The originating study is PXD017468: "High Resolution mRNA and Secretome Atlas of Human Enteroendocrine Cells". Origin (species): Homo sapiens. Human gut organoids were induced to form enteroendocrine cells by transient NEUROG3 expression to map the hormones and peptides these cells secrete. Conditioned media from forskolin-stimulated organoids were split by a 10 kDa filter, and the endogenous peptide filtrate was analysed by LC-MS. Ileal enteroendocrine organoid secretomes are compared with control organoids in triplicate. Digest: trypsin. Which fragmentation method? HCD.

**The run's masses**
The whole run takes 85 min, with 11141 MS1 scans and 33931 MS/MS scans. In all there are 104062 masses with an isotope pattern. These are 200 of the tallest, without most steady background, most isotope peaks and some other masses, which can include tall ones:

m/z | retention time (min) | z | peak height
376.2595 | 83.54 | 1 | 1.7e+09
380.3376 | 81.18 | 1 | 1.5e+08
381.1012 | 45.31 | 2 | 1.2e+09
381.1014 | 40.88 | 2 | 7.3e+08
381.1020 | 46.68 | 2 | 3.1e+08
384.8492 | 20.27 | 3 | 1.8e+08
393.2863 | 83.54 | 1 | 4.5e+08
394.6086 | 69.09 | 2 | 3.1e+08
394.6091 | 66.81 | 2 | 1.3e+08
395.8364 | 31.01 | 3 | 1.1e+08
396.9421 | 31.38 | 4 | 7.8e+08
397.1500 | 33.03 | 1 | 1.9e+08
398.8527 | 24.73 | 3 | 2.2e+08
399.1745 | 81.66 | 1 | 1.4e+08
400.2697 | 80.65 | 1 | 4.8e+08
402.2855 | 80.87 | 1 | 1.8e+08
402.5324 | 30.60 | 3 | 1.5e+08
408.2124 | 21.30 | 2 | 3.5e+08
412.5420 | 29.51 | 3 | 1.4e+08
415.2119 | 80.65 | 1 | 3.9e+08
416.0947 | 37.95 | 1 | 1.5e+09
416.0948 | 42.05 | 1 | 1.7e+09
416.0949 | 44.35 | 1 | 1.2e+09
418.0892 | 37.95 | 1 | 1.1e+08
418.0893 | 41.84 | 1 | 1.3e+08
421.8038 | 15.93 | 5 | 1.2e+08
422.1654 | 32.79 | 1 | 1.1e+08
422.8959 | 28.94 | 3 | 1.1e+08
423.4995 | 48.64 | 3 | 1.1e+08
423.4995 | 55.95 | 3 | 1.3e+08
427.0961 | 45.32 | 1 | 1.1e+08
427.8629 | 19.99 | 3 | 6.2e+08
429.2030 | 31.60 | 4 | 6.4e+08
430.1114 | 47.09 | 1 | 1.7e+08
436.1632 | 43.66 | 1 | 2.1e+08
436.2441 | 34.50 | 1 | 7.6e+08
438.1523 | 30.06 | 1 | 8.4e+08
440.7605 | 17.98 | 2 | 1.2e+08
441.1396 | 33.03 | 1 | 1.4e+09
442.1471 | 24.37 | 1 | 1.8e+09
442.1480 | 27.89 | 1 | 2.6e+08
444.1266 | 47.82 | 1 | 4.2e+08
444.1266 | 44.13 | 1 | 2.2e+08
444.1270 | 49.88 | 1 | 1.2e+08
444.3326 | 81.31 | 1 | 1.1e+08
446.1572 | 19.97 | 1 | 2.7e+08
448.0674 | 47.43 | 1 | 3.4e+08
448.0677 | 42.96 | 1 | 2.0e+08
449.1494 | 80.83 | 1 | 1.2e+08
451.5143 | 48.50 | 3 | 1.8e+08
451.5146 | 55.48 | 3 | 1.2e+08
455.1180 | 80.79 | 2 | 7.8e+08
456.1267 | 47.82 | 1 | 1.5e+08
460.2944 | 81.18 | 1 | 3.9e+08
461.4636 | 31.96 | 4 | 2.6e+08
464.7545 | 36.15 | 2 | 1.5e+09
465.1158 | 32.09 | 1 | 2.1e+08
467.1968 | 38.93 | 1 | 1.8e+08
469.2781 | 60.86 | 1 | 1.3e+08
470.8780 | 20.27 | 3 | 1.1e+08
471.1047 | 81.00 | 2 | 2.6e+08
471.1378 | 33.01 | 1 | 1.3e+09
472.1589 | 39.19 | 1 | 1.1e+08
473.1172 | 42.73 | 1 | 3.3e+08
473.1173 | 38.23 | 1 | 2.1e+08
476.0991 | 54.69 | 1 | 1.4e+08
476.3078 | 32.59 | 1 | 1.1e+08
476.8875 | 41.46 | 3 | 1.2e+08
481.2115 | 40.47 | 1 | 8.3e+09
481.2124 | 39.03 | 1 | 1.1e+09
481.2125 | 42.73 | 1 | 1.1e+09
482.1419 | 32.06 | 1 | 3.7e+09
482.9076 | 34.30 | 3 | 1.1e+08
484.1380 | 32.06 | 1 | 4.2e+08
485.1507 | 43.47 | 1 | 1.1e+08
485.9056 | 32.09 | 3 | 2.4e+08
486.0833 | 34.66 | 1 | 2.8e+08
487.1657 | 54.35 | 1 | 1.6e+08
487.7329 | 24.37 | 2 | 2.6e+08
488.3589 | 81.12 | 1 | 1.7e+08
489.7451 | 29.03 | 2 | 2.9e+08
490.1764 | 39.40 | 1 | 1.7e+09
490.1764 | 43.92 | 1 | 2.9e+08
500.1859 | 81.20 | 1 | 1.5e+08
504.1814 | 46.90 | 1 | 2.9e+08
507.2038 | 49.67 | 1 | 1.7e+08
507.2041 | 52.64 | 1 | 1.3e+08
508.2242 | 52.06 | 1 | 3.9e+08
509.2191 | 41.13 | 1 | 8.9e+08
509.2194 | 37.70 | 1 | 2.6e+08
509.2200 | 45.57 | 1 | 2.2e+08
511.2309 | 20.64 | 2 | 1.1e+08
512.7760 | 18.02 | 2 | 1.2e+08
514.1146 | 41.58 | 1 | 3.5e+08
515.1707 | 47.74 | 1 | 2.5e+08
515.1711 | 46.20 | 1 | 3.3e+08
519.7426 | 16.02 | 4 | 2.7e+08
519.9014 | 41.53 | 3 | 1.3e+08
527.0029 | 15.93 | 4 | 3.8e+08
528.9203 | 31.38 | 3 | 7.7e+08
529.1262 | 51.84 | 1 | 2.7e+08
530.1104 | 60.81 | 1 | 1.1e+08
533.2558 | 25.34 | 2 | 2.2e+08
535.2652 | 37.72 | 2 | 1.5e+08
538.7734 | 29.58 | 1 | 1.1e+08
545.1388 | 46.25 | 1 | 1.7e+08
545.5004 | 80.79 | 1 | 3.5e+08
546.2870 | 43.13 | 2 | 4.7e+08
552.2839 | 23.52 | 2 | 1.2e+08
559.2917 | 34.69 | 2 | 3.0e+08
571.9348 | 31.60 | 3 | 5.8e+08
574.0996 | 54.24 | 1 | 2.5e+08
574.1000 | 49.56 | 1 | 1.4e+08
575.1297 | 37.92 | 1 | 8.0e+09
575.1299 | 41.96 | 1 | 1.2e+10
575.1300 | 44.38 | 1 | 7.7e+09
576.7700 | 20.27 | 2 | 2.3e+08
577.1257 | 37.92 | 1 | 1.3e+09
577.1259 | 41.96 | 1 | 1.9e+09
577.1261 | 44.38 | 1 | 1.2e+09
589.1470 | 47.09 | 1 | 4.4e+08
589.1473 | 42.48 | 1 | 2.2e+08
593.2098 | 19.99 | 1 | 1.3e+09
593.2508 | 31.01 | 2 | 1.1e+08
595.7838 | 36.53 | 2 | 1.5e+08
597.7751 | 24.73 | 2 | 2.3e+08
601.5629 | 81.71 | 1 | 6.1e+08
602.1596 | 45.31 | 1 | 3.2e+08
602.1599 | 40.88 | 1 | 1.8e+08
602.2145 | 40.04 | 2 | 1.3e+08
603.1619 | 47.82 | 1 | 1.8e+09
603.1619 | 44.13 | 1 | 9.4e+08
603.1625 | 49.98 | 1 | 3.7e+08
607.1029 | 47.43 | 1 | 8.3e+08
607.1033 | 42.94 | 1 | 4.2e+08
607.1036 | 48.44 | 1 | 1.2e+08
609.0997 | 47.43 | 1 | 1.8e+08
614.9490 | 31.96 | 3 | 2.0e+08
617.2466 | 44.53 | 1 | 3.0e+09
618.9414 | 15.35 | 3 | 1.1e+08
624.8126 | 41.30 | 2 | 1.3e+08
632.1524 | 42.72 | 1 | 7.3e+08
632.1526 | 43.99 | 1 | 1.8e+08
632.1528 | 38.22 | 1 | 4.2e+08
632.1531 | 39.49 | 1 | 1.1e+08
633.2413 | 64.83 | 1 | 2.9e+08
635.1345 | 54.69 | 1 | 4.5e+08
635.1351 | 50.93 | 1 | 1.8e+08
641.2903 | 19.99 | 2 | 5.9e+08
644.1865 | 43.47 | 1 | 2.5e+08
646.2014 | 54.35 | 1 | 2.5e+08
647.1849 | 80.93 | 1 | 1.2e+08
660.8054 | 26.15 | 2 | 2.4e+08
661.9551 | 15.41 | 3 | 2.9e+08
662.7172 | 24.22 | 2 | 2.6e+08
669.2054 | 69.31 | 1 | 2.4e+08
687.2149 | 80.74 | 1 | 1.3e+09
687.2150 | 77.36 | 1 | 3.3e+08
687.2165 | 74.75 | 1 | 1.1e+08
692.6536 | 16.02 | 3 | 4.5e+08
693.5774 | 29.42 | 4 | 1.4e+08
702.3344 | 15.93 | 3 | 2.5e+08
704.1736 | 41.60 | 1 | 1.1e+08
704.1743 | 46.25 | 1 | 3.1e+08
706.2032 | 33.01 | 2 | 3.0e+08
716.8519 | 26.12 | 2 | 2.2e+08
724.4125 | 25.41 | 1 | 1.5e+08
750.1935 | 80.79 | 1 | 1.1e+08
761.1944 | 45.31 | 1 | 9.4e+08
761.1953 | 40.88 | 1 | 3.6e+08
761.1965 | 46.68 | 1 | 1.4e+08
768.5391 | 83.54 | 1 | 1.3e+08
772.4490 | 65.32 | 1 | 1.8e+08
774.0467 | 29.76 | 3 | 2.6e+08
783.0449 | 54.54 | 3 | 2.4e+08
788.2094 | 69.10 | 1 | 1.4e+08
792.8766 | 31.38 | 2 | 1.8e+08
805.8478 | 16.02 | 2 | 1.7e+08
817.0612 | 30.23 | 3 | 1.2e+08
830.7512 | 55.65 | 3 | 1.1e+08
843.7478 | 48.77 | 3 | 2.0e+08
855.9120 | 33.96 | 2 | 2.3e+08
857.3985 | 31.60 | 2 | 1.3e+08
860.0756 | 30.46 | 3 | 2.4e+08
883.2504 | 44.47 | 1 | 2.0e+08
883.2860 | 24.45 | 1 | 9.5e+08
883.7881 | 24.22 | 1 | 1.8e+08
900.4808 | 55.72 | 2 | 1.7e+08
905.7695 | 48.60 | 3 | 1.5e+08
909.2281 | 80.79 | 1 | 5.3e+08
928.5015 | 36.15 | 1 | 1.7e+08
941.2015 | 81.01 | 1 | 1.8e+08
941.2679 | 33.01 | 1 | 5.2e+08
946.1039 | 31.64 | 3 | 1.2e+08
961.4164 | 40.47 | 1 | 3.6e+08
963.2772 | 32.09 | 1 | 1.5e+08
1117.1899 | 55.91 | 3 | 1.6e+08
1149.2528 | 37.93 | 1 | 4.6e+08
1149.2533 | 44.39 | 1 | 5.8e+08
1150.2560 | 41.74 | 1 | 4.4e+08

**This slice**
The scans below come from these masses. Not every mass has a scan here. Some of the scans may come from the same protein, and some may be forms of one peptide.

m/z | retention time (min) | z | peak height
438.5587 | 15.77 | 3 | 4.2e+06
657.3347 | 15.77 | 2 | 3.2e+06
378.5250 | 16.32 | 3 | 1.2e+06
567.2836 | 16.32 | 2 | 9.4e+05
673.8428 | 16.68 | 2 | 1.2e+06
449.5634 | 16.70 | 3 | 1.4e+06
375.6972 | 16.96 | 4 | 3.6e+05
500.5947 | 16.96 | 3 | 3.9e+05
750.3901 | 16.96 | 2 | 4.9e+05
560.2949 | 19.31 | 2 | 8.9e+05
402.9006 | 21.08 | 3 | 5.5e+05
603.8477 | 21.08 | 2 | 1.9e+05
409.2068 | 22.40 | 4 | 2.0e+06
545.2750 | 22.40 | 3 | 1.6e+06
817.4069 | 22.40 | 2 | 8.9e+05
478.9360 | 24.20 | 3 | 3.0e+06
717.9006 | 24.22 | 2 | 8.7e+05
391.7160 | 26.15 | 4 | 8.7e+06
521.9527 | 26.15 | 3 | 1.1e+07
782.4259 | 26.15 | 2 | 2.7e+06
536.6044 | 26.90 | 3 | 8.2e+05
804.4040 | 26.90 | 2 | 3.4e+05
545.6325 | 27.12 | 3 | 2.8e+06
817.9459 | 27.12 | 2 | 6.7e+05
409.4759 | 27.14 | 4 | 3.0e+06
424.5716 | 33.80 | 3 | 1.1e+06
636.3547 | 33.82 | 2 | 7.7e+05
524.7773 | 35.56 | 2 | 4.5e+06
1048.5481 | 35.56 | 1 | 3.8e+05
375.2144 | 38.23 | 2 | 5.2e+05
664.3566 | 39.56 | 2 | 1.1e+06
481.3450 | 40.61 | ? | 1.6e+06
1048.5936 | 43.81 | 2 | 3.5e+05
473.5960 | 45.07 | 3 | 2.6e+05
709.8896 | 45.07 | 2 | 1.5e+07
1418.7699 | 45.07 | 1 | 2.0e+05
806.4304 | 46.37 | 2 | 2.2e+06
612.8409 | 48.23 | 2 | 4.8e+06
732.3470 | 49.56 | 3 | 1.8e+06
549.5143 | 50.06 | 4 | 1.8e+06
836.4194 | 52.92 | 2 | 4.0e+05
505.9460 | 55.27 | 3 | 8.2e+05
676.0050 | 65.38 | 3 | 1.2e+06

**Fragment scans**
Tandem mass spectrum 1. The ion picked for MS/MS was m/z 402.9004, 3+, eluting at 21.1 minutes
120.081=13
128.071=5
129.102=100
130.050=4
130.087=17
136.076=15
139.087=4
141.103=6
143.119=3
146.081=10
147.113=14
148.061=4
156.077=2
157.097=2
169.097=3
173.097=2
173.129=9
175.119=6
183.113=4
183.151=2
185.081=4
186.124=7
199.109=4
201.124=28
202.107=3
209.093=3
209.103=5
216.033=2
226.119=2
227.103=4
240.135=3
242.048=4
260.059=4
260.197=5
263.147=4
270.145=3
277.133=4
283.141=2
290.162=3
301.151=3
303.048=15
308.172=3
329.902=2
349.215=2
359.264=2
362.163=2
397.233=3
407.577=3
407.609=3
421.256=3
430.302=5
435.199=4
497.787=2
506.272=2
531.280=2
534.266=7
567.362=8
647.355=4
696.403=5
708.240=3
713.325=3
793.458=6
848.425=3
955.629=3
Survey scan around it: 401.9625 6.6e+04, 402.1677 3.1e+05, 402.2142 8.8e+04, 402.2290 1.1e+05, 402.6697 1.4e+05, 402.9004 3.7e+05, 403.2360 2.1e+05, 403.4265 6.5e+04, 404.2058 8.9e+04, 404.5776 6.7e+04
Call: GKDLPEHAVLK (confidence 0.99)
Protein: Heterogeneous nuclear ribonucleoprotein U (HNRNPU, Q00839)
Identified fragments: 129.102 y_1-H2O, 130.087 y_1-NH3, 147.113 y_1, 169.097 b_2-NH3, 186.124 b_2, 199.109 b_4-NH3(2+), 260.197 y_2, 283.141 b_3-H2O, 301.151 b_3, 308.172 internal-HAV, 359.264 y_3, 397.233 y_7(2+), 421.256 internal-HAVL, 430.302 y_4, 435.199 internal-PEHA, 534.266 internal-PEHAV, 567.362 y_5, 647.355 internal-PEHAVL, 696.403 y_6, 793.458 y_7, 848.425 b_8

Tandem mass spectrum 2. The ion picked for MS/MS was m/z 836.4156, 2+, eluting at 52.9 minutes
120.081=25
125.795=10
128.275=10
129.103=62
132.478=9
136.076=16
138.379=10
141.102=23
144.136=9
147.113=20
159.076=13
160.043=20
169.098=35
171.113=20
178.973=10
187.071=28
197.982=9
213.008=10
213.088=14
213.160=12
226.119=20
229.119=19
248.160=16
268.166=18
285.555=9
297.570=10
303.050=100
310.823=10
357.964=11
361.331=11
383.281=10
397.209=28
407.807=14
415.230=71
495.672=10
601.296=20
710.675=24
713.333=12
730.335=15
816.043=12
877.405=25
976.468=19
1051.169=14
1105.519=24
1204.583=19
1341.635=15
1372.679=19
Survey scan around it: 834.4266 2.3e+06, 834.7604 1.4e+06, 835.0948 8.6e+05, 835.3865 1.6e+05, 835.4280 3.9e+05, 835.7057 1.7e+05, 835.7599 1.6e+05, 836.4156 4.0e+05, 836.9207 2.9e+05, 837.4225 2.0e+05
Call: DAIPAVEVFEGEPGNK (confidence 0.99)
Protein: Peroxiredoxin-5, mitochondrial (PRDX5, P30044)
Identified fragments: 120.081 imm F, 129.103 y_1-H2O, 147.113 y_1, 159.076 a_2, 187.071 b_2, 268.166 internal-PAV, 397.209 b_4, 415.230 y_4, 601.296 y_6, 730.335 y_7, 877.405 y_8, 976.468 y_9, 1105.519 y_10, 1204.583 y_11, 1372.679 y_13

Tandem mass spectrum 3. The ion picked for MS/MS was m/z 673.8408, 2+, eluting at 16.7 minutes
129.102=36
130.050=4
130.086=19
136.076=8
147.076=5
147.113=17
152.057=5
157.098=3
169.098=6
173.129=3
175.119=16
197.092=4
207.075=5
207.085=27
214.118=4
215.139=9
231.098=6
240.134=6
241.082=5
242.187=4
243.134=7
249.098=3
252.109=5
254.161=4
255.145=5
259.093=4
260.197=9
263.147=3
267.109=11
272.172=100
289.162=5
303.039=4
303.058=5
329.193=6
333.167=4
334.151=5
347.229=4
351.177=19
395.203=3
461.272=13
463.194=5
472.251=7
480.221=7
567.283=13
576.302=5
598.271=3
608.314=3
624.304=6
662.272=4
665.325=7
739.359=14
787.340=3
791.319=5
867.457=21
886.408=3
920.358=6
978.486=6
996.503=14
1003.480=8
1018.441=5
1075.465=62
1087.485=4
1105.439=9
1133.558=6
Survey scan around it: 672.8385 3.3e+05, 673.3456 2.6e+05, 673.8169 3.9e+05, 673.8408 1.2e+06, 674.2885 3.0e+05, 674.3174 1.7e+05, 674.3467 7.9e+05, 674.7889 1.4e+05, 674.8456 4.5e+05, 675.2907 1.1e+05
Call: VNHEKYDNSLK (confidence 0.99)
Protein: Glyceraldehyde-3-phosphate dehydrogenase (GAPDH, P04406)
Identified fragments: 129.102 y_1-H2O, 130.086 y_1-NH3, 136.076 imm Y, 147.113 y_1, 197.092 b_2-NH3, 214.118 b_2, 242.187 y_2-H2O, 260.197 y_2, 333.167 b_3-H2O, 334.151 b_3-NH3, 347.229 y_3, 351.177 b_3, 395.203 internal-HEK, 461.272 y_4, 463.194 b_4-NH3, 480.221 b_4, 567.283 y_9(2+), 576.302 y_5, 608.314 b_5, 624.304 y_10(2+), 665.325 p-NH3(2+), 739.359 y_6, 867.457 y_7, 886.408 b_7, 978.486 y_8-H2O, 996.503 y_8, 1087.485 b_9, 1133.558 y_9

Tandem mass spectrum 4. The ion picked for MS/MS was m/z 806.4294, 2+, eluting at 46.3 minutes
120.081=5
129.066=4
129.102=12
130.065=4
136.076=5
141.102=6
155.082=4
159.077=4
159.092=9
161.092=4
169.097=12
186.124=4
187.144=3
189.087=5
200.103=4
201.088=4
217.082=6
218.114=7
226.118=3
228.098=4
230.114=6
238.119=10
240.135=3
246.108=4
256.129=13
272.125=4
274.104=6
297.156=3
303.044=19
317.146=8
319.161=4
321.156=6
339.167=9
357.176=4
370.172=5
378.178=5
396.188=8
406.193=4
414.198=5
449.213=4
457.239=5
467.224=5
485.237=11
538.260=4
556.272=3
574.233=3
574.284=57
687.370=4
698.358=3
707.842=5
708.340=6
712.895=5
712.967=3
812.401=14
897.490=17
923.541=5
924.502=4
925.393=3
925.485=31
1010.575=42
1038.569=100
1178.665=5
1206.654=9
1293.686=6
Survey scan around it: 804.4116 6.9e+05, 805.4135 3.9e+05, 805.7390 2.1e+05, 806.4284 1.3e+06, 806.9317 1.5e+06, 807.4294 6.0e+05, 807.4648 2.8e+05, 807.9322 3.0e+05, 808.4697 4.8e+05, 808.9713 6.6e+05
Call: DGRGALQNIIPASTGAA (confidence 0.99)
Protein: Glyceraldehyde-3-phosphate dehydrogenase (GAPDH, P04406)
Identified fragments: 129.066 internal-GA, 141.102 internal-PA-CO, 159.077 internal-AS, 161.092 y_2, 169.097 internal-PA, 189.087 internal-ST, 200.103 y_3-H2O, 218.114 y_3, 228.098 internal-STG-H2O, 230.114 internal-TGA, 238.119 internal-PAS-H2O, 246.108 internal-STG, 256.129 internal-PAS, 317.146 internal-ASTG, 319.161 y_4, 357.176 internal-PAST, 406.193 y_5, 414.198 internal-PASTG, 485.237 internal-PASTGA, 556.272 y_7-H2O, 574.284 y_7, 687.370 y_8, 698.358 b_7, 812.401 b_8, 897.490 a_9, 925.485 b_9, 1010.575 a_10, 1038.569 b_10, 1178.665 a_12, 1206.654 b_12, 1293.686 b_13

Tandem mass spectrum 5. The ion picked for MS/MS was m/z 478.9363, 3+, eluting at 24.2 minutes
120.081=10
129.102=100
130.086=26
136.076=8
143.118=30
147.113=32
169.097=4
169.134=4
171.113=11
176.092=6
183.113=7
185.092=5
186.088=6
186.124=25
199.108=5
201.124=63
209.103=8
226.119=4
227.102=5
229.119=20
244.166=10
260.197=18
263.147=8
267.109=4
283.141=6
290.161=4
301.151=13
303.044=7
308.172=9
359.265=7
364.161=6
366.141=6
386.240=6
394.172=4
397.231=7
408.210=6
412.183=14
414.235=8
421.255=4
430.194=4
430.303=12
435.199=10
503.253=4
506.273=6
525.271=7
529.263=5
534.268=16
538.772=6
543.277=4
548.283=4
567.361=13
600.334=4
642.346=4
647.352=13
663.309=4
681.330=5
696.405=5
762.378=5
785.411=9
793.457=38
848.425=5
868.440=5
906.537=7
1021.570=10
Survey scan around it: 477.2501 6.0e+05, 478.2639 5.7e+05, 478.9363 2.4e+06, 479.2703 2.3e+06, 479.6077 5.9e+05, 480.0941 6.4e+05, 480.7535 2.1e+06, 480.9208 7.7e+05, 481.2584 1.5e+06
Against scan 1, this peptide measures about 228.11 Da heavier. The peaks in common include scan 1's y_1, y_2, y_3, y_4, y_5, y_6, y_7 and y_7(2+). Shifted by that mass: that scan's b_2 to 414.235 (b_4 here), b_3 to 529.263 (b_5 here).
Call: VEGKDLPEHAVLK (confidence 0.99)
Protein: Heterogeneous nuclear ribonucleoprotein U (HNRNPU, Q00839)
Identified fragments: 129.102 y_1-H2O, 130.086 y_1-NH3, 143.118 internal-AV-CO, 147.113 y_1, 171.113 internal-AV, 186.124 internal-GK, 199.108 b_4-NH3(2+), 201.124 a_2, 209.103 internal-HA, 227.102 internal-PE, 229.119 b_2, 260.197 y_2, 267.109 internal-EH, 301.151 internal-GKD, 308.172 internal-HAV, 359.265 y_3, 364.161 internal-PEH, 386.240 a_4, 397.231 y_7(2+), 414.235 b_4, 421.255 internal-HAVL, 430.194 internal-EGKD, 430.303 y_4, 435.199 internal-PEHA, 503.253 b_9(2+), 529.263 b_5, 534.268 internal-PEHAV, 538.772 b_10(2+), 567.361 y_5, 642.346 b_6, 647.352 internal-PEHAVL, 696.405 y_6, 793.457 y_7, 868.440 b_8, 906.537 y_8, 1021.570 y_9

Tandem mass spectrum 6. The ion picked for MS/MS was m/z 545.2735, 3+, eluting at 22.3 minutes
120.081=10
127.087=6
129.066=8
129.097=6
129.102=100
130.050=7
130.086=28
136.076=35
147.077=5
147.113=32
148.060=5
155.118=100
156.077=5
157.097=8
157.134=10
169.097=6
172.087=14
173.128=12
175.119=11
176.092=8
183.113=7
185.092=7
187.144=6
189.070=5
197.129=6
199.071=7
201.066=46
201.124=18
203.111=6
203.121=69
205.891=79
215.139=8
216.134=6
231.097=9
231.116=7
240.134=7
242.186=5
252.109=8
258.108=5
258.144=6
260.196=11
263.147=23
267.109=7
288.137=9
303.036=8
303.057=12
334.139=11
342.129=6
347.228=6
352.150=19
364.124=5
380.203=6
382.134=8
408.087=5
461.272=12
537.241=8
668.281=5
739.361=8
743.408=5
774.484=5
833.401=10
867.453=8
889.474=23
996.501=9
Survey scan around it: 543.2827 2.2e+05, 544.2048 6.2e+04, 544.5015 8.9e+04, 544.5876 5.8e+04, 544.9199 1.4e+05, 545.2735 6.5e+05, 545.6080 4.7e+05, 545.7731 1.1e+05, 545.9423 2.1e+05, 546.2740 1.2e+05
Against scan 3, the neutral mass is about 287.13 Da heavier. Shared peaks include that scan's y_1, y_2, y_3, y_4, y_6, y_7 and y_8.
Call: VMGVNHEKYDNSLK (confidence 0.99)
Protein: Glyceraldehyde-3-phosphate dehydrogenase (GAPDH, P04406)
Identified fragments: 129.102 y_1-H2O, 130.086 y_1-NH3, 136.076 imm Y, 147.113 y_1, 203.121 a_2, 231.116 b_2, 242.186 y_2-H2O, 260.196 y_2, 288.137 b_3, 347.228 y_3, 461.272 y_4, 739.361 y_6, 867.453 y_7, 996.501 y_8

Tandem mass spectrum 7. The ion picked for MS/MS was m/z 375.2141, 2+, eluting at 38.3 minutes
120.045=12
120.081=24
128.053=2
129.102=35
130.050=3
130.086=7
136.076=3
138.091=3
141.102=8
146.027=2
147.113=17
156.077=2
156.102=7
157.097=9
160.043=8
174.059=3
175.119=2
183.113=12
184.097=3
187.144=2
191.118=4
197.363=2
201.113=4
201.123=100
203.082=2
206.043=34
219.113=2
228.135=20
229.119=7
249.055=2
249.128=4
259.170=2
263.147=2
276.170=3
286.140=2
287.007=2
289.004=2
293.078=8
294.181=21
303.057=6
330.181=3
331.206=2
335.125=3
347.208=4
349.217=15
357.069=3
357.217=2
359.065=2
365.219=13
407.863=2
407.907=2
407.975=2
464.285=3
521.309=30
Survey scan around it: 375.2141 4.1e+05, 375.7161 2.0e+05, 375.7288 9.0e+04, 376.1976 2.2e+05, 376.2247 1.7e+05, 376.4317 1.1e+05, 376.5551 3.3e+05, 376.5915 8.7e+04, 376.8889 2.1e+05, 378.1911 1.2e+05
Call: DLGVAFK (confidence 0.98)
Protein: Heterogeneous nuclear ribonucleoprotein U (HNRNPU, Q00839)
Identified fragments: 120.081 imm F, 129.102 y_1-H2O, 130.086 y_1-NH3, 147.113 y_1, 157.097 internal-GV, 191.118 internal-AF-CO, 201.123 a_2, 219.113 internal-AF, 228.135 internal-GVA, 229.119 b_2, 276.170 y_2-H2O, 286.140 b_3, 294.181 y_2, 347.208 y_3-H2O, 365.219 y_3, 464.285 y_4, 521.309 y_5

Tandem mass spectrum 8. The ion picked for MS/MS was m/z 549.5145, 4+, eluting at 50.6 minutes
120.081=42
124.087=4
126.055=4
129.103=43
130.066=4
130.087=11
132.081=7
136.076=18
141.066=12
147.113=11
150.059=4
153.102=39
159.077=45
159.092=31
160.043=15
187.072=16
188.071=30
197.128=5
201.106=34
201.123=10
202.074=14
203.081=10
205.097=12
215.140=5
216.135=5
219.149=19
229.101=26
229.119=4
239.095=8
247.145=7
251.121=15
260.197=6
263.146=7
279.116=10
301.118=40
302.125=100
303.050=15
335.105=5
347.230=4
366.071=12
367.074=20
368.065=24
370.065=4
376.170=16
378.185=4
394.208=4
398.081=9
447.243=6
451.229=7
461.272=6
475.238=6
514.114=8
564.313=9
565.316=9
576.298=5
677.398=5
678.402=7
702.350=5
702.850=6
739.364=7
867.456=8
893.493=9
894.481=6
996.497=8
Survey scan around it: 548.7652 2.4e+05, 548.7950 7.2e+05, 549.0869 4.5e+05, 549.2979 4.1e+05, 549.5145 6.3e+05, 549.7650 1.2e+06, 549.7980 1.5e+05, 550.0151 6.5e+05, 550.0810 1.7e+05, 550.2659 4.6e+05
Against scan 6, the neutral mass is about 561.23 Da heavier. Shared peaks include that scan's y_1, y_2, y_3, y_4, y_6, y_7 and y_8.
Call: DAPMFVMGVNHEKYDNSLK (confidence 0.99)
Protein: Glyceraldehyde-3-phosphate dehydrogenase (GAPDH, P04406)
Identified fragments: 120.081 imm F, 129.103 y_1-H2O, 130.087 y_1-NH3, 136.076 imm Y, 147.113 y_1, 159.077 a_2, 187.072 b_2, 260.197 y_2, 347.230 y_3, 376.170 internal-PMF, 378.185 internal-MFV, 461.272 y_4, 475.238 internal-PMFV, 576.298 y_5, 702.350 y_12(2+), 702.850 y_12(2+) isotope, 739.364 y_6, 867.456 y_7, 996.497 y_8

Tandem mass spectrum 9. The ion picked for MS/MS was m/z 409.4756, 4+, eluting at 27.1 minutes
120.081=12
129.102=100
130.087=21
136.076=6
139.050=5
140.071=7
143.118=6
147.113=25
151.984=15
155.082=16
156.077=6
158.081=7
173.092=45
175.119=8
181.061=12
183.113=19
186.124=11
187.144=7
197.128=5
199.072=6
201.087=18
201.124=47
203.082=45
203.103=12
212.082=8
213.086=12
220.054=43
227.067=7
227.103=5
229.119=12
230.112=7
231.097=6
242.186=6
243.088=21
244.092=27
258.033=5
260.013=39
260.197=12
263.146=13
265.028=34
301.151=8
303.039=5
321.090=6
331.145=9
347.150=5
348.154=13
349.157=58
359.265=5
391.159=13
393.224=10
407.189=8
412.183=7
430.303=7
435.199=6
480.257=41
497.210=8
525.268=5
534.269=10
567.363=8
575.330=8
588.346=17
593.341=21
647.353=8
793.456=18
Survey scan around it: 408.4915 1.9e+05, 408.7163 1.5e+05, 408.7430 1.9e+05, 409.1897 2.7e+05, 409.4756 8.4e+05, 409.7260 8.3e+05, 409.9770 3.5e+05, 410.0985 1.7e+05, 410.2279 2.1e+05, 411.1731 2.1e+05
Relative to scan 5, this peptide measures about 200.09 Da heavier. Recurring here: that scan's y_1, y_2, y_3, y_4, y_5 and y_7.
Call: AEVEGKDLPEHAVLK (confidence 0.99)
Protein: Heterogeneous nuclear ribonucleoprotein U (HNRNPU, Q00839)
Identified fragments: 129.102 y_1-H2O, 130.087 y_1-NH3, 147.113 y_1, 173.092 a_2, 201.087 b_2, 242.186 y_2-H2O, 260.197 y_2, 359.265 y_3, 430.303 y_4, 567.363 y_5, 575.330 y_10(2+), 793.456 y_7

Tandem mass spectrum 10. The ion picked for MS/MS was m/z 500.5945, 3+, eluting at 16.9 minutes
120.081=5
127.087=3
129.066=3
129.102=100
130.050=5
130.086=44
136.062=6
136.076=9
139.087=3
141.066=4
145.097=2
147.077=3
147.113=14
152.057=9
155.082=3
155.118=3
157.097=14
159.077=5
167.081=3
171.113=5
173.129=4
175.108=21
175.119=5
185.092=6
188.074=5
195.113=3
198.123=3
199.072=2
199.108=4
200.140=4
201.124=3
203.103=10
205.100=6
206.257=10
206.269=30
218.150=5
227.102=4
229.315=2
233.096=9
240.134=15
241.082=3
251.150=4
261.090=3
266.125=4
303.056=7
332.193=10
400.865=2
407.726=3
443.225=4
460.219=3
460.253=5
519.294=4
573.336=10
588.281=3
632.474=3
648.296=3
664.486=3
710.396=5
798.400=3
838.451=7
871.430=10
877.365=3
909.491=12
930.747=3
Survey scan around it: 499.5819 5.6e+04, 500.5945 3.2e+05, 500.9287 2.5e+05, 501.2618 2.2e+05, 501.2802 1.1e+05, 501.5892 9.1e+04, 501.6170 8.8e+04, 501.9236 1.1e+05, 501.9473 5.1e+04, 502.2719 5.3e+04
Call: TTMEKAGAHLQGGAK (confidence 0.99)
Protein: Glyceraldehyde-3-phosphate dehydrogenase (GAPDH, P04406)
Identified fragments: 129.102 y_1-H2O, 130.086 y_1-NH3, 147.113 y_1, 175.108 a_2, 185.092 b_2-H2O, 200.140 y_2-H2O, 201.124 y_2-NH3, 203.103 b_2, 218.150 y_2, 266.125 internal-GAH, 332.193 y_4, 443.225 y_5-NH3, 460.219 internal-MEKA, 460.253 y_5, 519.294 y_11(2+), 573.336 y_6, 710.396 y_7, 838.451 y_9, 909.491 y_10

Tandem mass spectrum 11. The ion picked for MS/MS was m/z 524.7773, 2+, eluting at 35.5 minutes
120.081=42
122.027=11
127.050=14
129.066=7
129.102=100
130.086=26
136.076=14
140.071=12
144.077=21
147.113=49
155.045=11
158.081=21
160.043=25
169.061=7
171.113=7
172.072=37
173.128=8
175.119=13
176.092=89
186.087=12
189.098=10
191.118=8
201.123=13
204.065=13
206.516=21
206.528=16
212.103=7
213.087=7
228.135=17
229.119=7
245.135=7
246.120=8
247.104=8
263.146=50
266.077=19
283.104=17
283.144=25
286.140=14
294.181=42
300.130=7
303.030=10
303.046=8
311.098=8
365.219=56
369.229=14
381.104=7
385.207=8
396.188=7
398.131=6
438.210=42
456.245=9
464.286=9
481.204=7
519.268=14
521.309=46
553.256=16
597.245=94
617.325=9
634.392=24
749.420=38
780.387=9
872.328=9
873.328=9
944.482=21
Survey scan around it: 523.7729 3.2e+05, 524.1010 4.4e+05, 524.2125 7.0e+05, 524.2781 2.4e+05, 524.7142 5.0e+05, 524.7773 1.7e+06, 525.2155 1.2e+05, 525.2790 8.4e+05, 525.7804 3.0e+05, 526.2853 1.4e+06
Compared with scan 7, this peptide measures about 299.13 Da heavier. The peaks in common include scan 7's y_1, y_2, y_3, y_4 and y_5.
Call: NGQDLGVAFK (confidence 0.99)
Protein: Heterogeneous nuclear ribonucleoprotein U (HNRNPU, Q00839)
Identified fragments: 120.081 imm F, 129.102 y_1-H2O, 130.086 y_1-NH3, 144.077 a_2, 147.113 y_1, 155.045 b_2-NH3, 172.072 b_2, 228.135 internal-GVA, 283.104 b_3-NH3, 286.140 internal-DLG, 294.181 y_2, 300.130 b_3, 365.219 y_3, 385.207 internal-DLGV, 398.131 b_4-NH3, 464.286 y_4, 521.309 y_5, 634.392 y_6, 749.420 y_7

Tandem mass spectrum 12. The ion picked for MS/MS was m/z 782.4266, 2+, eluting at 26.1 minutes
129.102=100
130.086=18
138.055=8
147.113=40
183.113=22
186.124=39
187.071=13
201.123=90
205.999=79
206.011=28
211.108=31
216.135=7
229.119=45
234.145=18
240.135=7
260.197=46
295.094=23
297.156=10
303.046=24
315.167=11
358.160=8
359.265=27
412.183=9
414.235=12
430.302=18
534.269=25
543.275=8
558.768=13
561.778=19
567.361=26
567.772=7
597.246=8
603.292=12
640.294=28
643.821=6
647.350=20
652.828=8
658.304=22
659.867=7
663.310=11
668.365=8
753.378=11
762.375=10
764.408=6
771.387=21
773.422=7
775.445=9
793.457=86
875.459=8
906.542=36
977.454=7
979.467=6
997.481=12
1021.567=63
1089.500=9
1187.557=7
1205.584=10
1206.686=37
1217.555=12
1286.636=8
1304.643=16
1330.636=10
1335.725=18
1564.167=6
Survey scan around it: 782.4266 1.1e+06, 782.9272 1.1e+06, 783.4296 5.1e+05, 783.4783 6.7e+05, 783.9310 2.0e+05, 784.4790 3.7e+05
Compared with scan 9, this peptide measures about 71.03 Da lighter. The peaks in common include that scan's y_1, y_2, y_3, y_4, y_5 and y_7.
Call: EVEGKDLPEHAVLK (confidence 0.99)
Protein: Heterogeneous nuclear ribonucleoprotein U (HNRNPU, Q00839)
Identified fragments: 129.102 y_1-H2O, 130.086 y_1-NH3, 147.113 y_1, 186.124 internal-GK, 187.071 internal-EG, 201.123 a_2, 211.108 b_2-H2O, 229.119 b_2, 260.197 y_2, 297.156 internal-EGK-H2O, 315.167 internal-EGK, 358.160 b_3, 359.265 y_3, 414.235 internal-VEGK, 430.302 y_4, 534.269 internal-PEHAV, 543.275 b_5, 558.768 b_10-H2O(2+), 567.361 y_5, 567.772 b_10(2+), 603.292 b_11(2+), 640.294 b_6-H2O, 643.821 b_12-H2O(2+), 647.350 internal-PEHAVL, 652.828 b_12(2+), 658.304 b_6, 668.365 y_12(2+), 753.378 b_7-H2O, 771.387 b_7, 773.422 p-H2O(2+), 775.445 y_7-H2O, 793.457 y_7, 906.542 y_8, 979.467 b_9-H2O, 997.481 b_9, 1021.567 y_9, 1187.557 b_11-H2O, 1205.584 b_11, 1206.686 y_11, 1286.636 b_12-H2O, 1304.643 b_12, 1335.725 y_12

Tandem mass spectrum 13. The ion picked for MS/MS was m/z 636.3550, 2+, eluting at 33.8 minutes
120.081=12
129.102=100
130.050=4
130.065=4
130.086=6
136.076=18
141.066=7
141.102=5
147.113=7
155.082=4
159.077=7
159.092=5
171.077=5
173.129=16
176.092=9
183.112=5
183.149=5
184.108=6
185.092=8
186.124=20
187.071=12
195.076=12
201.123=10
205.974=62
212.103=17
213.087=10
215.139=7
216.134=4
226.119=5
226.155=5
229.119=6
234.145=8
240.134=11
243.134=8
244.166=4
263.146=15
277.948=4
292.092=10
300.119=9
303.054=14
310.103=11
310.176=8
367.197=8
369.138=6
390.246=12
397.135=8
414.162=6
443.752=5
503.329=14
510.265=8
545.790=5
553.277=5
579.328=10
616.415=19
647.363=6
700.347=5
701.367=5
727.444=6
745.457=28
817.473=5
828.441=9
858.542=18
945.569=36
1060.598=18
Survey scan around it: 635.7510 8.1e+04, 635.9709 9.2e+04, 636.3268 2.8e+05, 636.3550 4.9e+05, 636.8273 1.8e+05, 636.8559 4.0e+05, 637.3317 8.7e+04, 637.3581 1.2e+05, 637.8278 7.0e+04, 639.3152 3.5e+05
Call: NPDSLELIRSK (confidence 0.99)
Protein: Argininosuccinate lyase (ASL, P04424)
Identified fragments: 129.102 y_1-H2O, 130.086 y_1-NH3, 147.113 y_1, 184.108 a_2, 195.076 b_2-NH3, 212.103 b_2, 216.134 y_2-H2O, 234.145 y_2, 300.119 internal-PDS, 310.103 b_3-NH3, 390.246 y_3, 397.135 b_4-NH3, 414.162 b_4, 503.329 y_4, 579.328 y_10(2+), 616.415 y_5, 727.444 y_6-H2O, 745.457 y_6, 858.542 y_7, 945.569 y_8, 1060.598 y_9

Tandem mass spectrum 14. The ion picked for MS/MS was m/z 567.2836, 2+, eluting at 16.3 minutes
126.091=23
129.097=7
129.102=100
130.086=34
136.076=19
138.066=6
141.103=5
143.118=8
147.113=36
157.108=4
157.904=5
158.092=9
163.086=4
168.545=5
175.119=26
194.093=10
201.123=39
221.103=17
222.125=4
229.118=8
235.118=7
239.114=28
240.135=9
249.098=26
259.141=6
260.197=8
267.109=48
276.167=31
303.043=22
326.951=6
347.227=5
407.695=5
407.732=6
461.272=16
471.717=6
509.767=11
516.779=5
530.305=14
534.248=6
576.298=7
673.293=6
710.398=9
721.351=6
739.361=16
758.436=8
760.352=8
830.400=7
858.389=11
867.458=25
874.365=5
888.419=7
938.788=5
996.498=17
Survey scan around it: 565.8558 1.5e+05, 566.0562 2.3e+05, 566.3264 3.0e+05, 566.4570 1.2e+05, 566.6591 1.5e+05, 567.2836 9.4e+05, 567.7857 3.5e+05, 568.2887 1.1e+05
Relative to scan 3, this peptide measures about 213.11 Da lighter. Recurring here: that scan's y_1, y_2, y_3, y_4, y_5, y_6, y_7 and y_8. Moved by the same mass: that scan's b_4 to 267.109 (b_2 here), b_7 to 673.293 (b_5 here), b_9 to 874.365 (b_7 here).
Call: HEKYDNSLK (confidence 0.99)
Protein: Glyceraldehyde-3-phosphate dehydrogenase (GAPDH, P04406)
Identified fragments: 129.102 y_1-H2O, 130.086 y_1-NH3, 136.076 imm Y, 147.113 y_1, 239.114 a_2, 249.098 b_2-H2O, 260.197 y_2, 267.109 b_2, 347.227 y_3, 461.272 y_4, 576.298 y_5, 673.293 b_5, 721.351 y_6-H2O, 739.361 y_6, 867.458 y_7, 874.365 b_7, 996.498 y_8

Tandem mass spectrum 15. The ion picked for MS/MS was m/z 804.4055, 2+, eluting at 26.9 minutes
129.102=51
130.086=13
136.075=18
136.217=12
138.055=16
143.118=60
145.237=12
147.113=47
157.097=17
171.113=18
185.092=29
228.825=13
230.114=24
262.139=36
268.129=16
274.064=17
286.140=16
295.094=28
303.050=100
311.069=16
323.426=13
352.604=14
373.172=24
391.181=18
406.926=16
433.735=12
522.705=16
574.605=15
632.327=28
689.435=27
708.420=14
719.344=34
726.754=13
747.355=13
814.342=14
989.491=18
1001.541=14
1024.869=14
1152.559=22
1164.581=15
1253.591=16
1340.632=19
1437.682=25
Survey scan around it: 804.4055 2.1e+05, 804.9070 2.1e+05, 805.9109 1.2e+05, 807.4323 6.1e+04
Call: GLPSTYNKDLQEDK (confidence 0.99)
Protein: Argininosuccinate lyase (ASL, P04424)
Identified fragments: 129.102 y_1-H2O, 130.086 y_1-NH3, 136.075 imm Y, 143.118 a_2, 147.113 y_1, 157.097 internal-PS-CO, 171.113 b_2, 185.092 internal-PS, 262.139 y_2, 268.129 internal-PST-H2O, 286.140 internal-PST, 373.172 y_3-H2O, 391.181 y_3, 632.327 y_5, 719.344 y_12(2+), 747.355 y_6, 989.491 y_8, 1152.559 y_9, 1253.591 y_10, 1340.632 y_11, 1437.682 y_12

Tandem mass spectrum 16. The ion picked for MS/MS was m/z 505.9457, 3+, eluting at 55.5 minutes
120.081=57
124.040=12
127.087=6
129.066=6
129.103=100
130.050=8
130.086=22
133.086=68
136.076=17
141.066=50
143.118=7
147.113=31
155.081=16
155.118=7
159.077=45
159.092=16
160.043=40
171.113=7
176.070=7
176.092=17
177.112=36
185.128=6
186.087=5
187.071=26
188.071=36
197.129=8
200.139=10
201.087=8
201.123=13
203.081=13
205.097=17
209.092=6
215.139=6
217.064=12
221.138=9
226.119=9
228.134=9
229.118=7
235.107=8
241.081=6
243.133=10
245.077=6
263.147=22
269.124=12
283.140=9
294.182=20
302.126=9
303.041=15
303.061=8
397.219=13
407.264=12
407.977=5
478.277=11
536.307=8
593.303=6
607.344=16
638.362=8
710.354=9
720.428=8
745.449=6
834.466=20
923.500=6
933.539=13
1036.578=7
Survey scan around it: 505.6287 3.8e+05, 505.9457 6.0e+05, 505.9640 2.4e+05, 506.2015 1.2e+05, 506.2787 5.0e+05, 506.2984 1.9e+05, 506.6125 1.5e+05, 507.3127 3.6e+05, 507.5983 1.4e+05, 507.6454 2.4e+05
Call: GEPGNKVNLAELFK (confidence 0.99)
Protein: Peroxiredoxin-5, mitochondrial (PRDX5, P30044)
Identified fragments: 120.081 imm F, 129.103 y_1-H2O, 130.086 y_1-NH3, 147.113 y_1, 159.077 a_2, 187.071 b_2, 269.124 internal-PGN, 283.140 b_6-H2O(2+), 294.182 y_2, 397.219 internal-PGNK, 407.264 y_3, 536.307 y_4, 607.344 y_5, 720.428 y_6, 834.466 y_7, 933.539 y_8

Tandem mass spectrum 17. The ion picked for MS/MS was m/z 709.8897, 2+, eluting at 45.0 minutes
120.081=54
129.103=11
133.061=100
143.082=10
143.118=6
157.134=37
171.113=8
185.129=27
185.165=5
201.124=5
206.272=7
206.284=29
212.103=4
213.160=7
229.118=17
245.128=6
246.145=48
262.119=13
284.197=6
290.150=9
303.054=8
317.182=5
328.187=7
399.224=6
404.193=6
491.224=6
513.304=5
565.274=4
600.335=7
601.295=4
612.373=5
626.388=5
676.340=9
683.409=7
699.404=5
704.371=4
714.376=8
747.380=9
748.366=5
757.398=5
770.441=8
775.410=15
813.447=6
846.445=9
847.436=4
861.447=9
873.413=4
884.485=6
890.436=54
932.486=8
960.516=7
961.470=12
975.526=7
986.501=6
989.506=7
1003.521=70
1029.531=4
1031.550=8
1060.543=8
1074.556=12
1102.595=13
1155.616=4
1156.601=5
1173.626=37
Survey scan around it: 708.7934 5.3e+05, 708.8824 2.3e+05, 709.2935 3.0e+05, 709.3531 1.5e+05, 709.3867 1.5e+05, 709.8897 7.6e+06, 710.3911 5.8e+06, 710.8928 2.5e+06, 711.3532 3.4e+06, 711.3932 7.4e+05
Call: AAFNSGKVDIVAIN (confidence 0.99)
Protein: Glyceraldehyde-3-phosphate dehydrogenase (GAPDH, P04406)
Identified fragments: 120.081 imm F, 133.061 y_1, 143.082 b_2, 143.118 internal-VA-CO, 157.134 internal-AI-CO, 171.113 internal-VA, 185.129 internal-AI, 185.165 internal-IV-CO, 213.160 internal-IV, 229.118 y_2-NH3, 246.145 y_2, 262.119 internal-FN, 284.197 internal-IVA, 290.150 b_3, 317.182 y_3, 328.187 internal-VDI, 399.224 y_4-NH3, 404.193 b_4, 491.224 b_5, 676.340 b_7, 757.398 b_8-H2O, 775.410 b_8, 873.413 b_9-NH3, 890.436 b_9, 975.526 a_10, 986.501 b_10-NH3, 1003.521 b_10, 1102.595 b_11, 1155.616 b_12-H2O, 1156.601 b_12-NH3, 1173.626 b_12

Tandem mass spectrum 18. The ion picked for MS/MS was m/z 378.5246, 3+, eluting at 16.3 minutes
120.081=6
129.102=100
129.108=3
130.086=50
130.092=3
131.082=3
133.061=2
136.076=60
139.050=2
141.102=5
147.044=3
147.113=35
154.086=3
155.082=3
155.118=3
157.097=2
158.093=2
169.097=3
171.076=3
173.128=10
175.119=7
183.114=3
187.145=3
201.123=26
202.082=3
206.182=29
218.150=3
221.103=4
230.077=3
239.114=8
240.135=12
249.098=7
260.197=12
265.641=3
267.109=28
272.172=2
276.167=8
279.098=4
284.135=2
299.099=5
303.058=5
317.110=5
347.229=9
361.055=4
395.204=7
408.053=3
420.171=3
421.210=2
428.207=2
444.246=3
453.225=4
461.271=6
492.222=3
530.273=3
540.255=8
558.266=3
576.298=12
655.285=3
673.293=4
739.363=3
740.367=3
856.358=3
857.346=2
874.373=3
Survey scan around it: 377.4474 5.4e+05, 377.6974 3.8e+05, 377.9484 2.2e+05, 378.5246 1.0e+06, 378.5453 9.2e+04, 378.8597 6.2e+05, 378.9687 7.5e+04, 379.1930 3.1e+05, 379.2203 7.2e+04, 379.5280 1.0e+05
Same neutral mass as scan 14, in a different charge state and at about the same time. Shared peaks include scan 14's b_5, b_7, y_1, y_2, y_3, y_4, y_5 and y_6.
Call: HEKYDNSLK (confidence 0.99)
Protein: Glyceraldehyde-3-phosphate dehydrogenase (GAPDH, P04406)
Identified fragments: 129.102 y_1-H2O, 130.086 y_1-NH3, 136.076 imm Y, 147.113 y_1, 173.128 internal-SL-CO, 183.114 internal-SL-H2O, 201.123 internal-SL, 202.082 internal-NS, 230.077 internal-DN, 239.114 a_2, 249.098 b_2-H2O, 260.197 y_2, 267.109 b_2, 279.098 internal-YD, 299.099 internal-DNS-H2O, 317.110 internal-DNS, 347.229 y_3, 395.204 b_3, 421.210 internal-EKY, 444.246 y_4-NH3, 461.271 y_4, 530.273 a_4, 540.255 b_4-H2O, 558.266 b_4, 576.298 y_5, 655.285 b_5-H2O, 673.293 b_5, 739.363 y_6, 856.358 b_7-H2O, 857.346 b_7-NH3, 874.373 b_7

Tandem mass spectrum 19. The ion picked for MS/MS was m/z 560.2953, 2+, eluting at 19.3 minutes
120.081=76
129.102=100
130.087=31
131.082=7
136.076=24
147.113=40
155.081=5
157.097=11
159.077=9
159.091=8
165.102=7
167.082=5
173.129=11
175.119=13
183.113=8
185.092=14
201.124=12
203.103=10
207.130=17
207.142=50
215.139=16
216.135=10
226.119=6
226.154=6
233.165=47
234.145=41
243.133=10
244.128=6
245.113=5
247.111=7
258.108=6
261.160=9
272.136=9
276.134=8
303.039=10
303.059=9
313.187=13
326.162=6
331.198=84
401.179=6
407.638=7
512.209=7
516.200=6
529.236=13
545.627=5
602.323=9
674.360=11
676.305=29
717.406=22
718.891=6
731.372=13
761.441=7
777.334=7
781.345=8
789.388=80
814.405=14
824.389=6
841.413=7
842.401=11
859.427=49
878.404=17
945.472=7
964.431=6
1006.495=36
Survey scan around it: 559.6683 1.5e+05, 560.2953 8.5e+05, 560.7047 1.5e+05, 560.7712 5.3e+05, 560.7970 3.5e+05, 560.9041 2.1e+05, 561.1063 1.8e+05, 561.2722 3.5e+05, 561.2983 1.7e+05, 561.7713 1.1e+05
Call: IFQERDPSK (confidence 0.99)
Protein: Glyceraldehyde-3-phosphate dehydrogenase (GAPDH, P04406)
Identified fragments: 120.081 imm F, 129.102 y_1-H2O, 130.087 y_1-NH3, 147.113 y_1, 157.097 internal-PS-CO, 167.082 internal-PS-H2O, 185.092 internal-PS, 216.135 y_2-H2O, 233.165 a_2, 234.145 y_2, 258.108 internal-QE, 261.160 b_2, 272.136 internal-RD, 276.134 internal-FQ, 313.187 y_3-H2O, 331.198 y_3, 401.179 internal-ERD, 529.236 internal-QERD, 602.323 y_5, 674.360 b_5, 731.372 y_6, 789.388 b_6, 841.413 y_7-H2O, 842.401 y_7-NH3, 859.427 y_7, 1006.495 y_8

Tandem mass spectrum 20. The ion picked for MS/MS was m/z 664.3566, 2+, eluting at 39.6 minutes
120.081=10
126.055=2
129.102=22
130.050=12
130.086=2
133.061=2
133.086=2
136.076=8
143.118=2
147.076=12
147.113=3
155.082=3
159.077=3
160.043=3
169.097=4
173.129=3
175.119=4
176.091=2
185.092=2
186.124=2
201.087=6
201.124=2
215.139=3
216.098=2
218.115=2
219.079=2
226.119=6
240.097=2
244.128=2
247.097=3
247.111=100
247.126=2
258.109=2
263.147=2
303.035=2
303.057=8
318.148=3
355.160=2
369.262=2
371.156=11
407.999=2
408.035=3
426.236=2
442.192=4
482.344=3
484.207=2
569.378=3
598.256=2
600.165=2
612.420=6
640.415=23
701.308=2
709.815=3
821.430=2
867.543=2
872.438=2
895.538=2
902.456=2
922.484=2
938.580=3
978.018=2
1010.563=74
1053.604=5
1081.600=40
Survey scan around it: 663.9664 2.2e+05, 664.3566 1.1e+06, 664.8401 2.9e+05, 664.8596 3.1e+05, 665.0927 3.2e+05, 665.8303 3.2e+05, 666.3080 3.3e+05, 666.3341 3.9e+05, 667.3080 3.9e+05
Call: RVIISAPSADAPM (confidence 0.99)
Protein: Glyceraldehyde-3-phosphate dehydrogenase (GAPDH, P04406)
Identified fragments: 159.077 internal-SA, 169.097 internal-AP, 173.129 internal-IS-CO, 185.092 internal-PS, 201.124 internal-IS, 247.111 y_2, 258.109 internal-ADA, 318.148 y_3, 355.160 internal-ADAP, 369.262 b_3, 371.156 internal-PSAD, 442.192 internal-PSADA, 482.344 b_4, 569.378 b_5, 612.420 a_6, 640.415 b_6, 867.543 a_9, 895.538 b_9, 1010.563 b_10, 1053.604 a_11, 1081.600 b_11

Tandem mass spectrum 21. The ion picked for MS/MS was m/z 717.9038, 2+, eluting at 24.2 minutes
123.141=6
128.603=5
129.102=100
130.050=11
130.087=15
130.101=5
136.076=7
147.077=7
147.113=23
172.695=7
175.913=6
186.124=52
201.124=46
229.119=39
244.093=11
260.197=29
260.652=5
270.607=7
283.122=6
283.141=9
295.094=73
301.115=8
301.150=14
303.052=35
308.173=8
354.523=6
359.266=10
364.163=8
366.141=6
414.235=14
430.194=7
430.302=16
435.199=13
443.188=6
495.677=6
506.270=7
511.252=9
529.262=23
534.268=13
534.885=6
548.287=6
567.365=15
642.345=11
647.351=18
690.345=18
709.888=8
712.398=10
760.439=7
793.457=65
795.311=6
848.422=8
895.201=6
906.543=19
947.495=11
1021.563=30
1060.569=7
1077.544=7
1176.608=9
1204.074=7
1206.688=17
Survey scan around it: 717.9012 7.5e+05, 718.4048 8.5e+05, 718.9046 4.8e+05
Same neutral mass as scan 5, in a different charge state and at about the same time. Shared peaks include that scan's y_1, y_2, y_3, y_4, y_5, y_7, y_8 and y_9.
Call: VEGKDLPEHAVLK (confidence 0.99)
Protein: Heterogeneous nuclear ribonucleoprotein U (HNRNPU, Q00839)
Identified fragments: 129.102 y_1-H2O, 130.087 y_1-NH3, 147.113 y_1, 201.124 a_2, 229.119 b_2, 260.197 y_2, 301.150 internal-GKD, 308.173 internal-HAV, 359.266 y_3, 364.163 internal-PEH, 414.235 b_4, 430.194 internal-EGKD, 430.302 y_4, 435.199 internal-PEHA, 511.252 b_5-H2O, 529.262 b_5, 534.268 internal-PEHAV, 567.365 y_5, 642.345 b_6, 647.351 internal-PEHAVL, 793.457 y_7, 906.543 y_8, 1021.563 y_9, 1206.688 y_11

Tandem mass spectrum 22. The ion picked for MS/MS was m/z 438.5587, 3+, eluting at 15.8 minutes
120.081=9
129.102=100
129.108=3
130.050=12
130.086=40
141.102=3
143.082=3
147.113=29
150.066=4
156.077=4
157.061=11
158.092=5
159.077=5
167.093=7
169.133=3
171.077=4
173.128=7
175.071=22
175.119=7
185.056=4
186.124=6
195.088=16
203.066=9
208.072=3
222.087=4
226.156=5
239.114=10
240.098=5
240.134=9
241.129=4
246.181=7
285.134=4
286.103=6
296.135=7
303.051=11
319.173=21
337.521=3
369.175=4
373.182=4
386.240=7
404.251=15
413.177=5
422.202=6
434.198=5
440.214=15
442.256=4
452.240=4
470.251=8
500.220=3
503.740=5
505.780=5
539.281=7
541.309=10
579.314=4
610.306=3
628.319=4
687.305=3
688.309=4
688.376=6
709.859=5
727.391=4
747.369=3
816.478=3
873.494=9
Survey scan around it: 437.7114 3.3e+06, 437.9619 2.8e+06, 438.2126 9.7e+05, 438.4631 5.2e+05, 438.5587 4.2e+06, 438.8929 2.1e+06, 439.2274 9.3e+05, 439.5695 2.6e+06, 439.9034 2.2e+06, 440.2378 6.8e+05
Call: DSTHGKFHGTVK (confidence 0.99)
Protein: Glyceraldehyde-3-phosphate dehydrogenase (GAPDH, P04406)
Identified fragments: 120.081 imm F, 129.102 y_1-H2O, 130.086 y_1-NH3, 147.113 y_1, 175.071 a_2, 185.056 b_2-H2O, 203.066 b_2, 246.181 y_2, 286.103 b_3-H2O, 296.135 internal-THG, 337.521 y_9(3+), 386.240 y_4-H2O, 404.251 y_4, 470.251 internal-HGKF, 505.780 y_9(2+), 541.309 y_5, 688.376 y_6, 816.478 y_7, 873.494 y_8

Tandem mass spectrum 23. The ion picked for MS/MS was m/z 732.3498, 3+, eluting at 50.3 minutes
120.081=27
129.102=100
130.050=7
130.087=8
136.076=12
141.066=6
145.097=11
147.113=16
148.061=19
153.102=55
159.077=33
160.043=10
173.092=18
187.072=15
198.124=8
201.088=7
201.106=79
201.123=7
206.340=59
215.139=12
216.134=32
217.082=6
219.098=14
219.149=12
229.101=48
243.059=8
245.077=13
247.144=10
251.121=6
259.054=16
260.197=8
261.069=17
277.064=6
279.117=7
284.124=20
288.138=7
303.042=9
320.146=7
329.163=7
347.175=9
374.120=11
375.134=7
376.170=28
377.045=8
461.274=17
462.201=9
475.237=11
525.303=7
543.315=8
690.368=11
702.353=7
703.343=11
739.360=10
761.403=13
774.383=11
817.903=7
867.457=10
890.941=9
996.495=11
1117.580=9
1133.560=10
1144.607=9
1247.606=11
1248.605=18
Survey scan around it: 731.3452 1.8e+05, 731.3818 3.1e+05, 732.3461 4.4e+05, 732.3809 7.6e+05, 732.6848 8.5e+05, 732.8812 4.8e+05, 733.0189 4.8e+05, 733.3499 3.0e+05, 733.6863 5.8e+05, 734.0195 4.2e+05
Same neutral mass as scan 8, in a different charge state and at about the same time. Recurring here: that scan's b_2, y_1, y_2, y_4, y_6, y_7, y_8 and y_12(2+).
Call: DAPMFVMGVNHEKYDNSLK (confidence 0.99)
Protein: Glyceraldehyde-3-phosphate dehydrogenase (GAPDH, P04406)
Identified fragments: 120.081 imm F, 129.102 y_1-H2O, 130.087 y_1-NH3, 136.076 imm Y, 147.113 y_1, 159.077 a_2, 187.072 b_2, 260.197 y_2, 284.124 b_3, 288.138 internal-VMG, 376.170 internal-PMF, 461.274 y_4, 475.237 internal-PMFV, 702.353 y_12(2+), 739.360 y_6, 867.457 y_7, 890.941 y_15(2+), 996.495 y_8, 1133.560 y_9, 1247.606 y_10

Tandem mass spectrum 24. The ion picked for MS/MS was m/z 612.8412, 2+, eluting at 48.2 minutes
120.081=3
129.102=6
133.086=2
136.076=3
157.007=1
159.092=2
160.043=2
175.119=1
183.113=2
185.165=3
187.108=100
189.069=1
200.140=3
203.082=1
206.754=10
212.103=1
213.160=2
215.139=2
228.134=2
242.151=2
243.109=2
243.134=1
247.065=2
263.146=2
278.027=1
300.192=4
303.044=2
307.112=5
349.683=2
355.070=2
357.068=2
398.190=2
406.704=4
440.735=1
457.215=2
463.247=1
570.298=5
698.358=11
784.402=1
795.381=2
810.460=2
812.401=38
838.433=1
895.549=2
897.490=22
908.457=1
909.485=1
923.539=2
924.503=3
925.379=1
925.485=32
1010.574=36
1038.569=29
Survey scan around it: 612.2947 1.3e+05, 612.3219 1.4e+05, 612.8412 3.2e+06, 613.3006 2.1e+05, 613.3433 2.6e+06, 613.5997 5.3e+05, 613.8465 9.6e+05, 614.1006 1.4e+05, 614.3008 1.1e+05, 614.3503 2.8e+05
Compared with scan 4, this peptide measures about 387.18 Da lighter. Shared peaks include scan 4's b_7, b_8, b_9 and b_10. Moved by the same mass: scan 4's y_7 to 187.108 (y_2 here), y_8 to 300.192 (y_3 here).
Call: DGRGALQNIIPA (confidence 0.99)
Protein: Glyceraldehyde-3-phosphate dehydrogenase (GAPDH, P04406)
Identified fragments: 187.108 y_2, 200.140 internal-NI-CO, 228.134 internal-NI, 242.151 internal-LQ, 243.109 internal-QN, 300.192 y_3, 349.683 b_7(2+), 398.190 b_8-NH3(2+), 406.704 b_8(2+), 457.215 b_5, 463.247 b_9(2+), 570.298 b_6, 698.358 b_7, 784.402 a_8, 795.381 b_8-NH3, 812.401 b_8, 897.490 a_9, 908.457 b_9-NH3, 925.485 b_9, 1010.574 a_10, 1038.569 b_10

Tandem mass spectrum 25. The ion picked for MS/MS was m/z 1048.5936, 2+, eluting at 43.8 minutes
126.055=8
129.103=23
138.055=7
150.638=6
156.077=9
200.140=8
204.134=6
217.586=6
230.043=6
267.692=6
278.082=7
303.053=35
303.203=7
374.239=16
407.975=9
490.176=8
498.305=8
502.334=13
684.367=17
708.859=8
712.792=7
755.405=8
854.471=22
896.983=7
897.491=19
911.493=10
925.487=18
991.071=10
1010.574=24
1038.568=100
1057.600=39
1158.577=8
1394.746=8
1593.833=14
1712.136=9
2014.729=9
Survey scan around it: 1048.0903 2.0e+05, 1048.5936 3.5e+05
Call: DGRGALQNIIPASTGAAKAVGK with an M+1 precursor (confidence 0.90)
Protein: Glyceraldehyde-3-phosphate dehydrogenase (GAPDH, P04406)
Identified fragments: 129.103 y_1-H2O, 200.140 internal-AK, 204.134 y_2, 303.203 y_3, 374.239 y_4, 502.334 y_5, 896.983 b_19(2+), 897.491 a_9, 925.487 b_9, 1010.574 a_10, 1038.568 b_10, 1057.600 y_12, 1394.746 b_14, 1593.833 b_17

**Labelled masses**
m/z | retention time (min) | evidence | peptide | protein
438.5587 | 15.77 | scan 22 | DSTHGKFHGTVK | GAPDH
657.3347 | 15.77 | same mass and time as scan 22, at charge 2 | DSTHGKFHGTVK | GAPDH
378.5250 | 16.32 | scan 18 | HEKYDNSLK | GAPDH
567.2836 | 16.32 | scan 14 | HEKYDNSLK | GAPDH
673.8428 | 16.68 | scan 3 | VNHEKYDNSLK | GAPDH
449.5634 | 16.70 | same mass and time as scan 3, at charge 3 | VNHEKYDNSLK | GAPDH
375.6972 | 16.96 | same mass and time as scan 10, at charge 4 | TTMEKAGAHLQGGAK | GAPDH
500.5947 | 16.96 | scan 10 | TTMEKAGAHLQGGAK | GAPDH
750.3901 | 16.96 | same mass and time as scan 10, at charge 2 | TTMEKAGAHLQGGAK | GAPDH
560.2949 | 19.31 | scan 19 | IFQERDPSK | GAPDH
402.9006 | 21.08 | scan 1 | GKDLPEHAVLK | HNRNPU
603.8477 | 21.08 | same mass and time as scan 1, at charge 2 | GKDLPEHAVLK | HNRNPU
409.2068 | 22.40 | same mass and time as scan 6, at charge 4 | VMGVNHEKYDNSLK | GAPDH
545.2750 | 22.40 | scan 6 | VMGVNHEKYDNSLK | GAPDH
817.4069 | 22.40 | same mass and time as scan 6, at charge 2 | VMGVNHEKYDNSLK | GAPDH
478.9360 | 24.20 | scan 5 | VEGKDLPEHAVLK | HNRNPU
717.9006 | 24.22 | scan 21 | VEGKDLPEHAVLK | HNRNPU
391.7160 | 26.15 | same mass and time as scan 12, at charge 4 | EVEGKDLPEHAVLK | HNRNPU
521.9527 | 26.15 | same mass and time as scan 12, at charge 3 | EVEGKDLPEHAVLK | HNRNPU
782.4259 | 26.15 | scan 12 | EVEGKDLPEHAVLK | HNRNPU
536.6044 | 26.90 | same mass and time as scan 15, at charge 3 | GLPSTYNKDLQEDK | ASL
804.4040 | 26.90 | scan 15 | GLPSTYNKDLQEDK | ASL
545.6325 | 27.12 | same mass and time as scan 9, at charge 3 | AEVEGKDLPEHAVLK | HNRNPU
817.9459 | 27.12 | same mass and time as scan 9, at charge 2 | AEVEGKDLPEHAVLK | HNRNPU
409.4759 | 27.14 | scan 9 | AEVEGKDLPEHAVLK | HNRNPU
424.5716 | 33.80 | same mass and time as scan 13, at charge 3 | NPDSLELIRSK | ASL
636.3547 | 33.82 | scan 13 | NPDSLELIRSK | ASL
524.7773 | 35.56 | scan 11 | NGQDLGVAFK | HNRNPU
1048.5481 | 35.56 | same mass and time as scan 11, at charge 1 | NGQDLGVAFK | HNRNPU
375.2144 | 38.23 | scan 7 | DLGVAFK | HNRNPU
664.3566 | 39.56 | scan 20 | RVIISAPSADAPM | GAPDH
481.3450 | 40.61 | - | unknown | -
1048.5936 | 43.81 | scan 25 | DGRGALQNIIPASTGAAKAVGK with an M+1 precursor | GAPDH
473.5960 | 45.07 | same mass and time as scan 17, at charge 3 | AAFNSGKVDIVAIN | GAPDH
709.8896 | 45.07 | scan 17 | AAFNSGKVDIVAIN | GAPDH
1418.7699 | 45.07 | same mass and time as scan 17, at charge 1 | AAFNSGKVDIVAIN | GAPDH
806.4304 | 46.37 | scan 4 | DGRGALQNIIPASTGAA | GAPDH
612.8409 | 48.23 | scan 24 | DGRGALQNIIPA | GAPDH
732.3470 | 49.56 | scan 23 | DAPMFVMGVNHEKYDNSLK | GAPDH
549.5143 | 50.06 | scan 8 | DAPMFVMGVNHEKYDNSLK | GAPDH
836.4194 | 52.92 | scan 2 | DAIPAVEVFEGEPGNK | PRDX5
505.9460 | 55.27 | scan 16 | GEPGNKVNLAELFK | PRDX5
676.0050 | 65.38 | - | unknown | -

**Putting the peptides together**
- Scans 1, 5, 7, 9, 11, 12 and 21: 6 peptides of Heterogeneous nuclear ribonucleoprotein U (HNRNPU, Q00839). These scans cover residues 424-433 and 621-635 of its 825 residues.
- Scans 2 and 16: 2 peptides of Peroxiredoxin-5, mitochondrial (PRDX5, P30044). These scans cover residues 60-83 of its 214 residues.
- Scans 3, 4, 6, 8, 10, 14, 17, 18, 19, 20, 22, 23, 24 and 25: 12 peptides of Glyceraldehyde-3-phosphate dehydrogenase (GAPDH, P04406). These scans cover residues 21-34, 50-61, 76-84, 103-145 and 198-219 of its 335 residues.
- Scans 13 and 15: 2 peptides of Argininosuccinate lyase (ASL, P04424). These scans cover residues 289-299 and 316-329 of its 464 residues.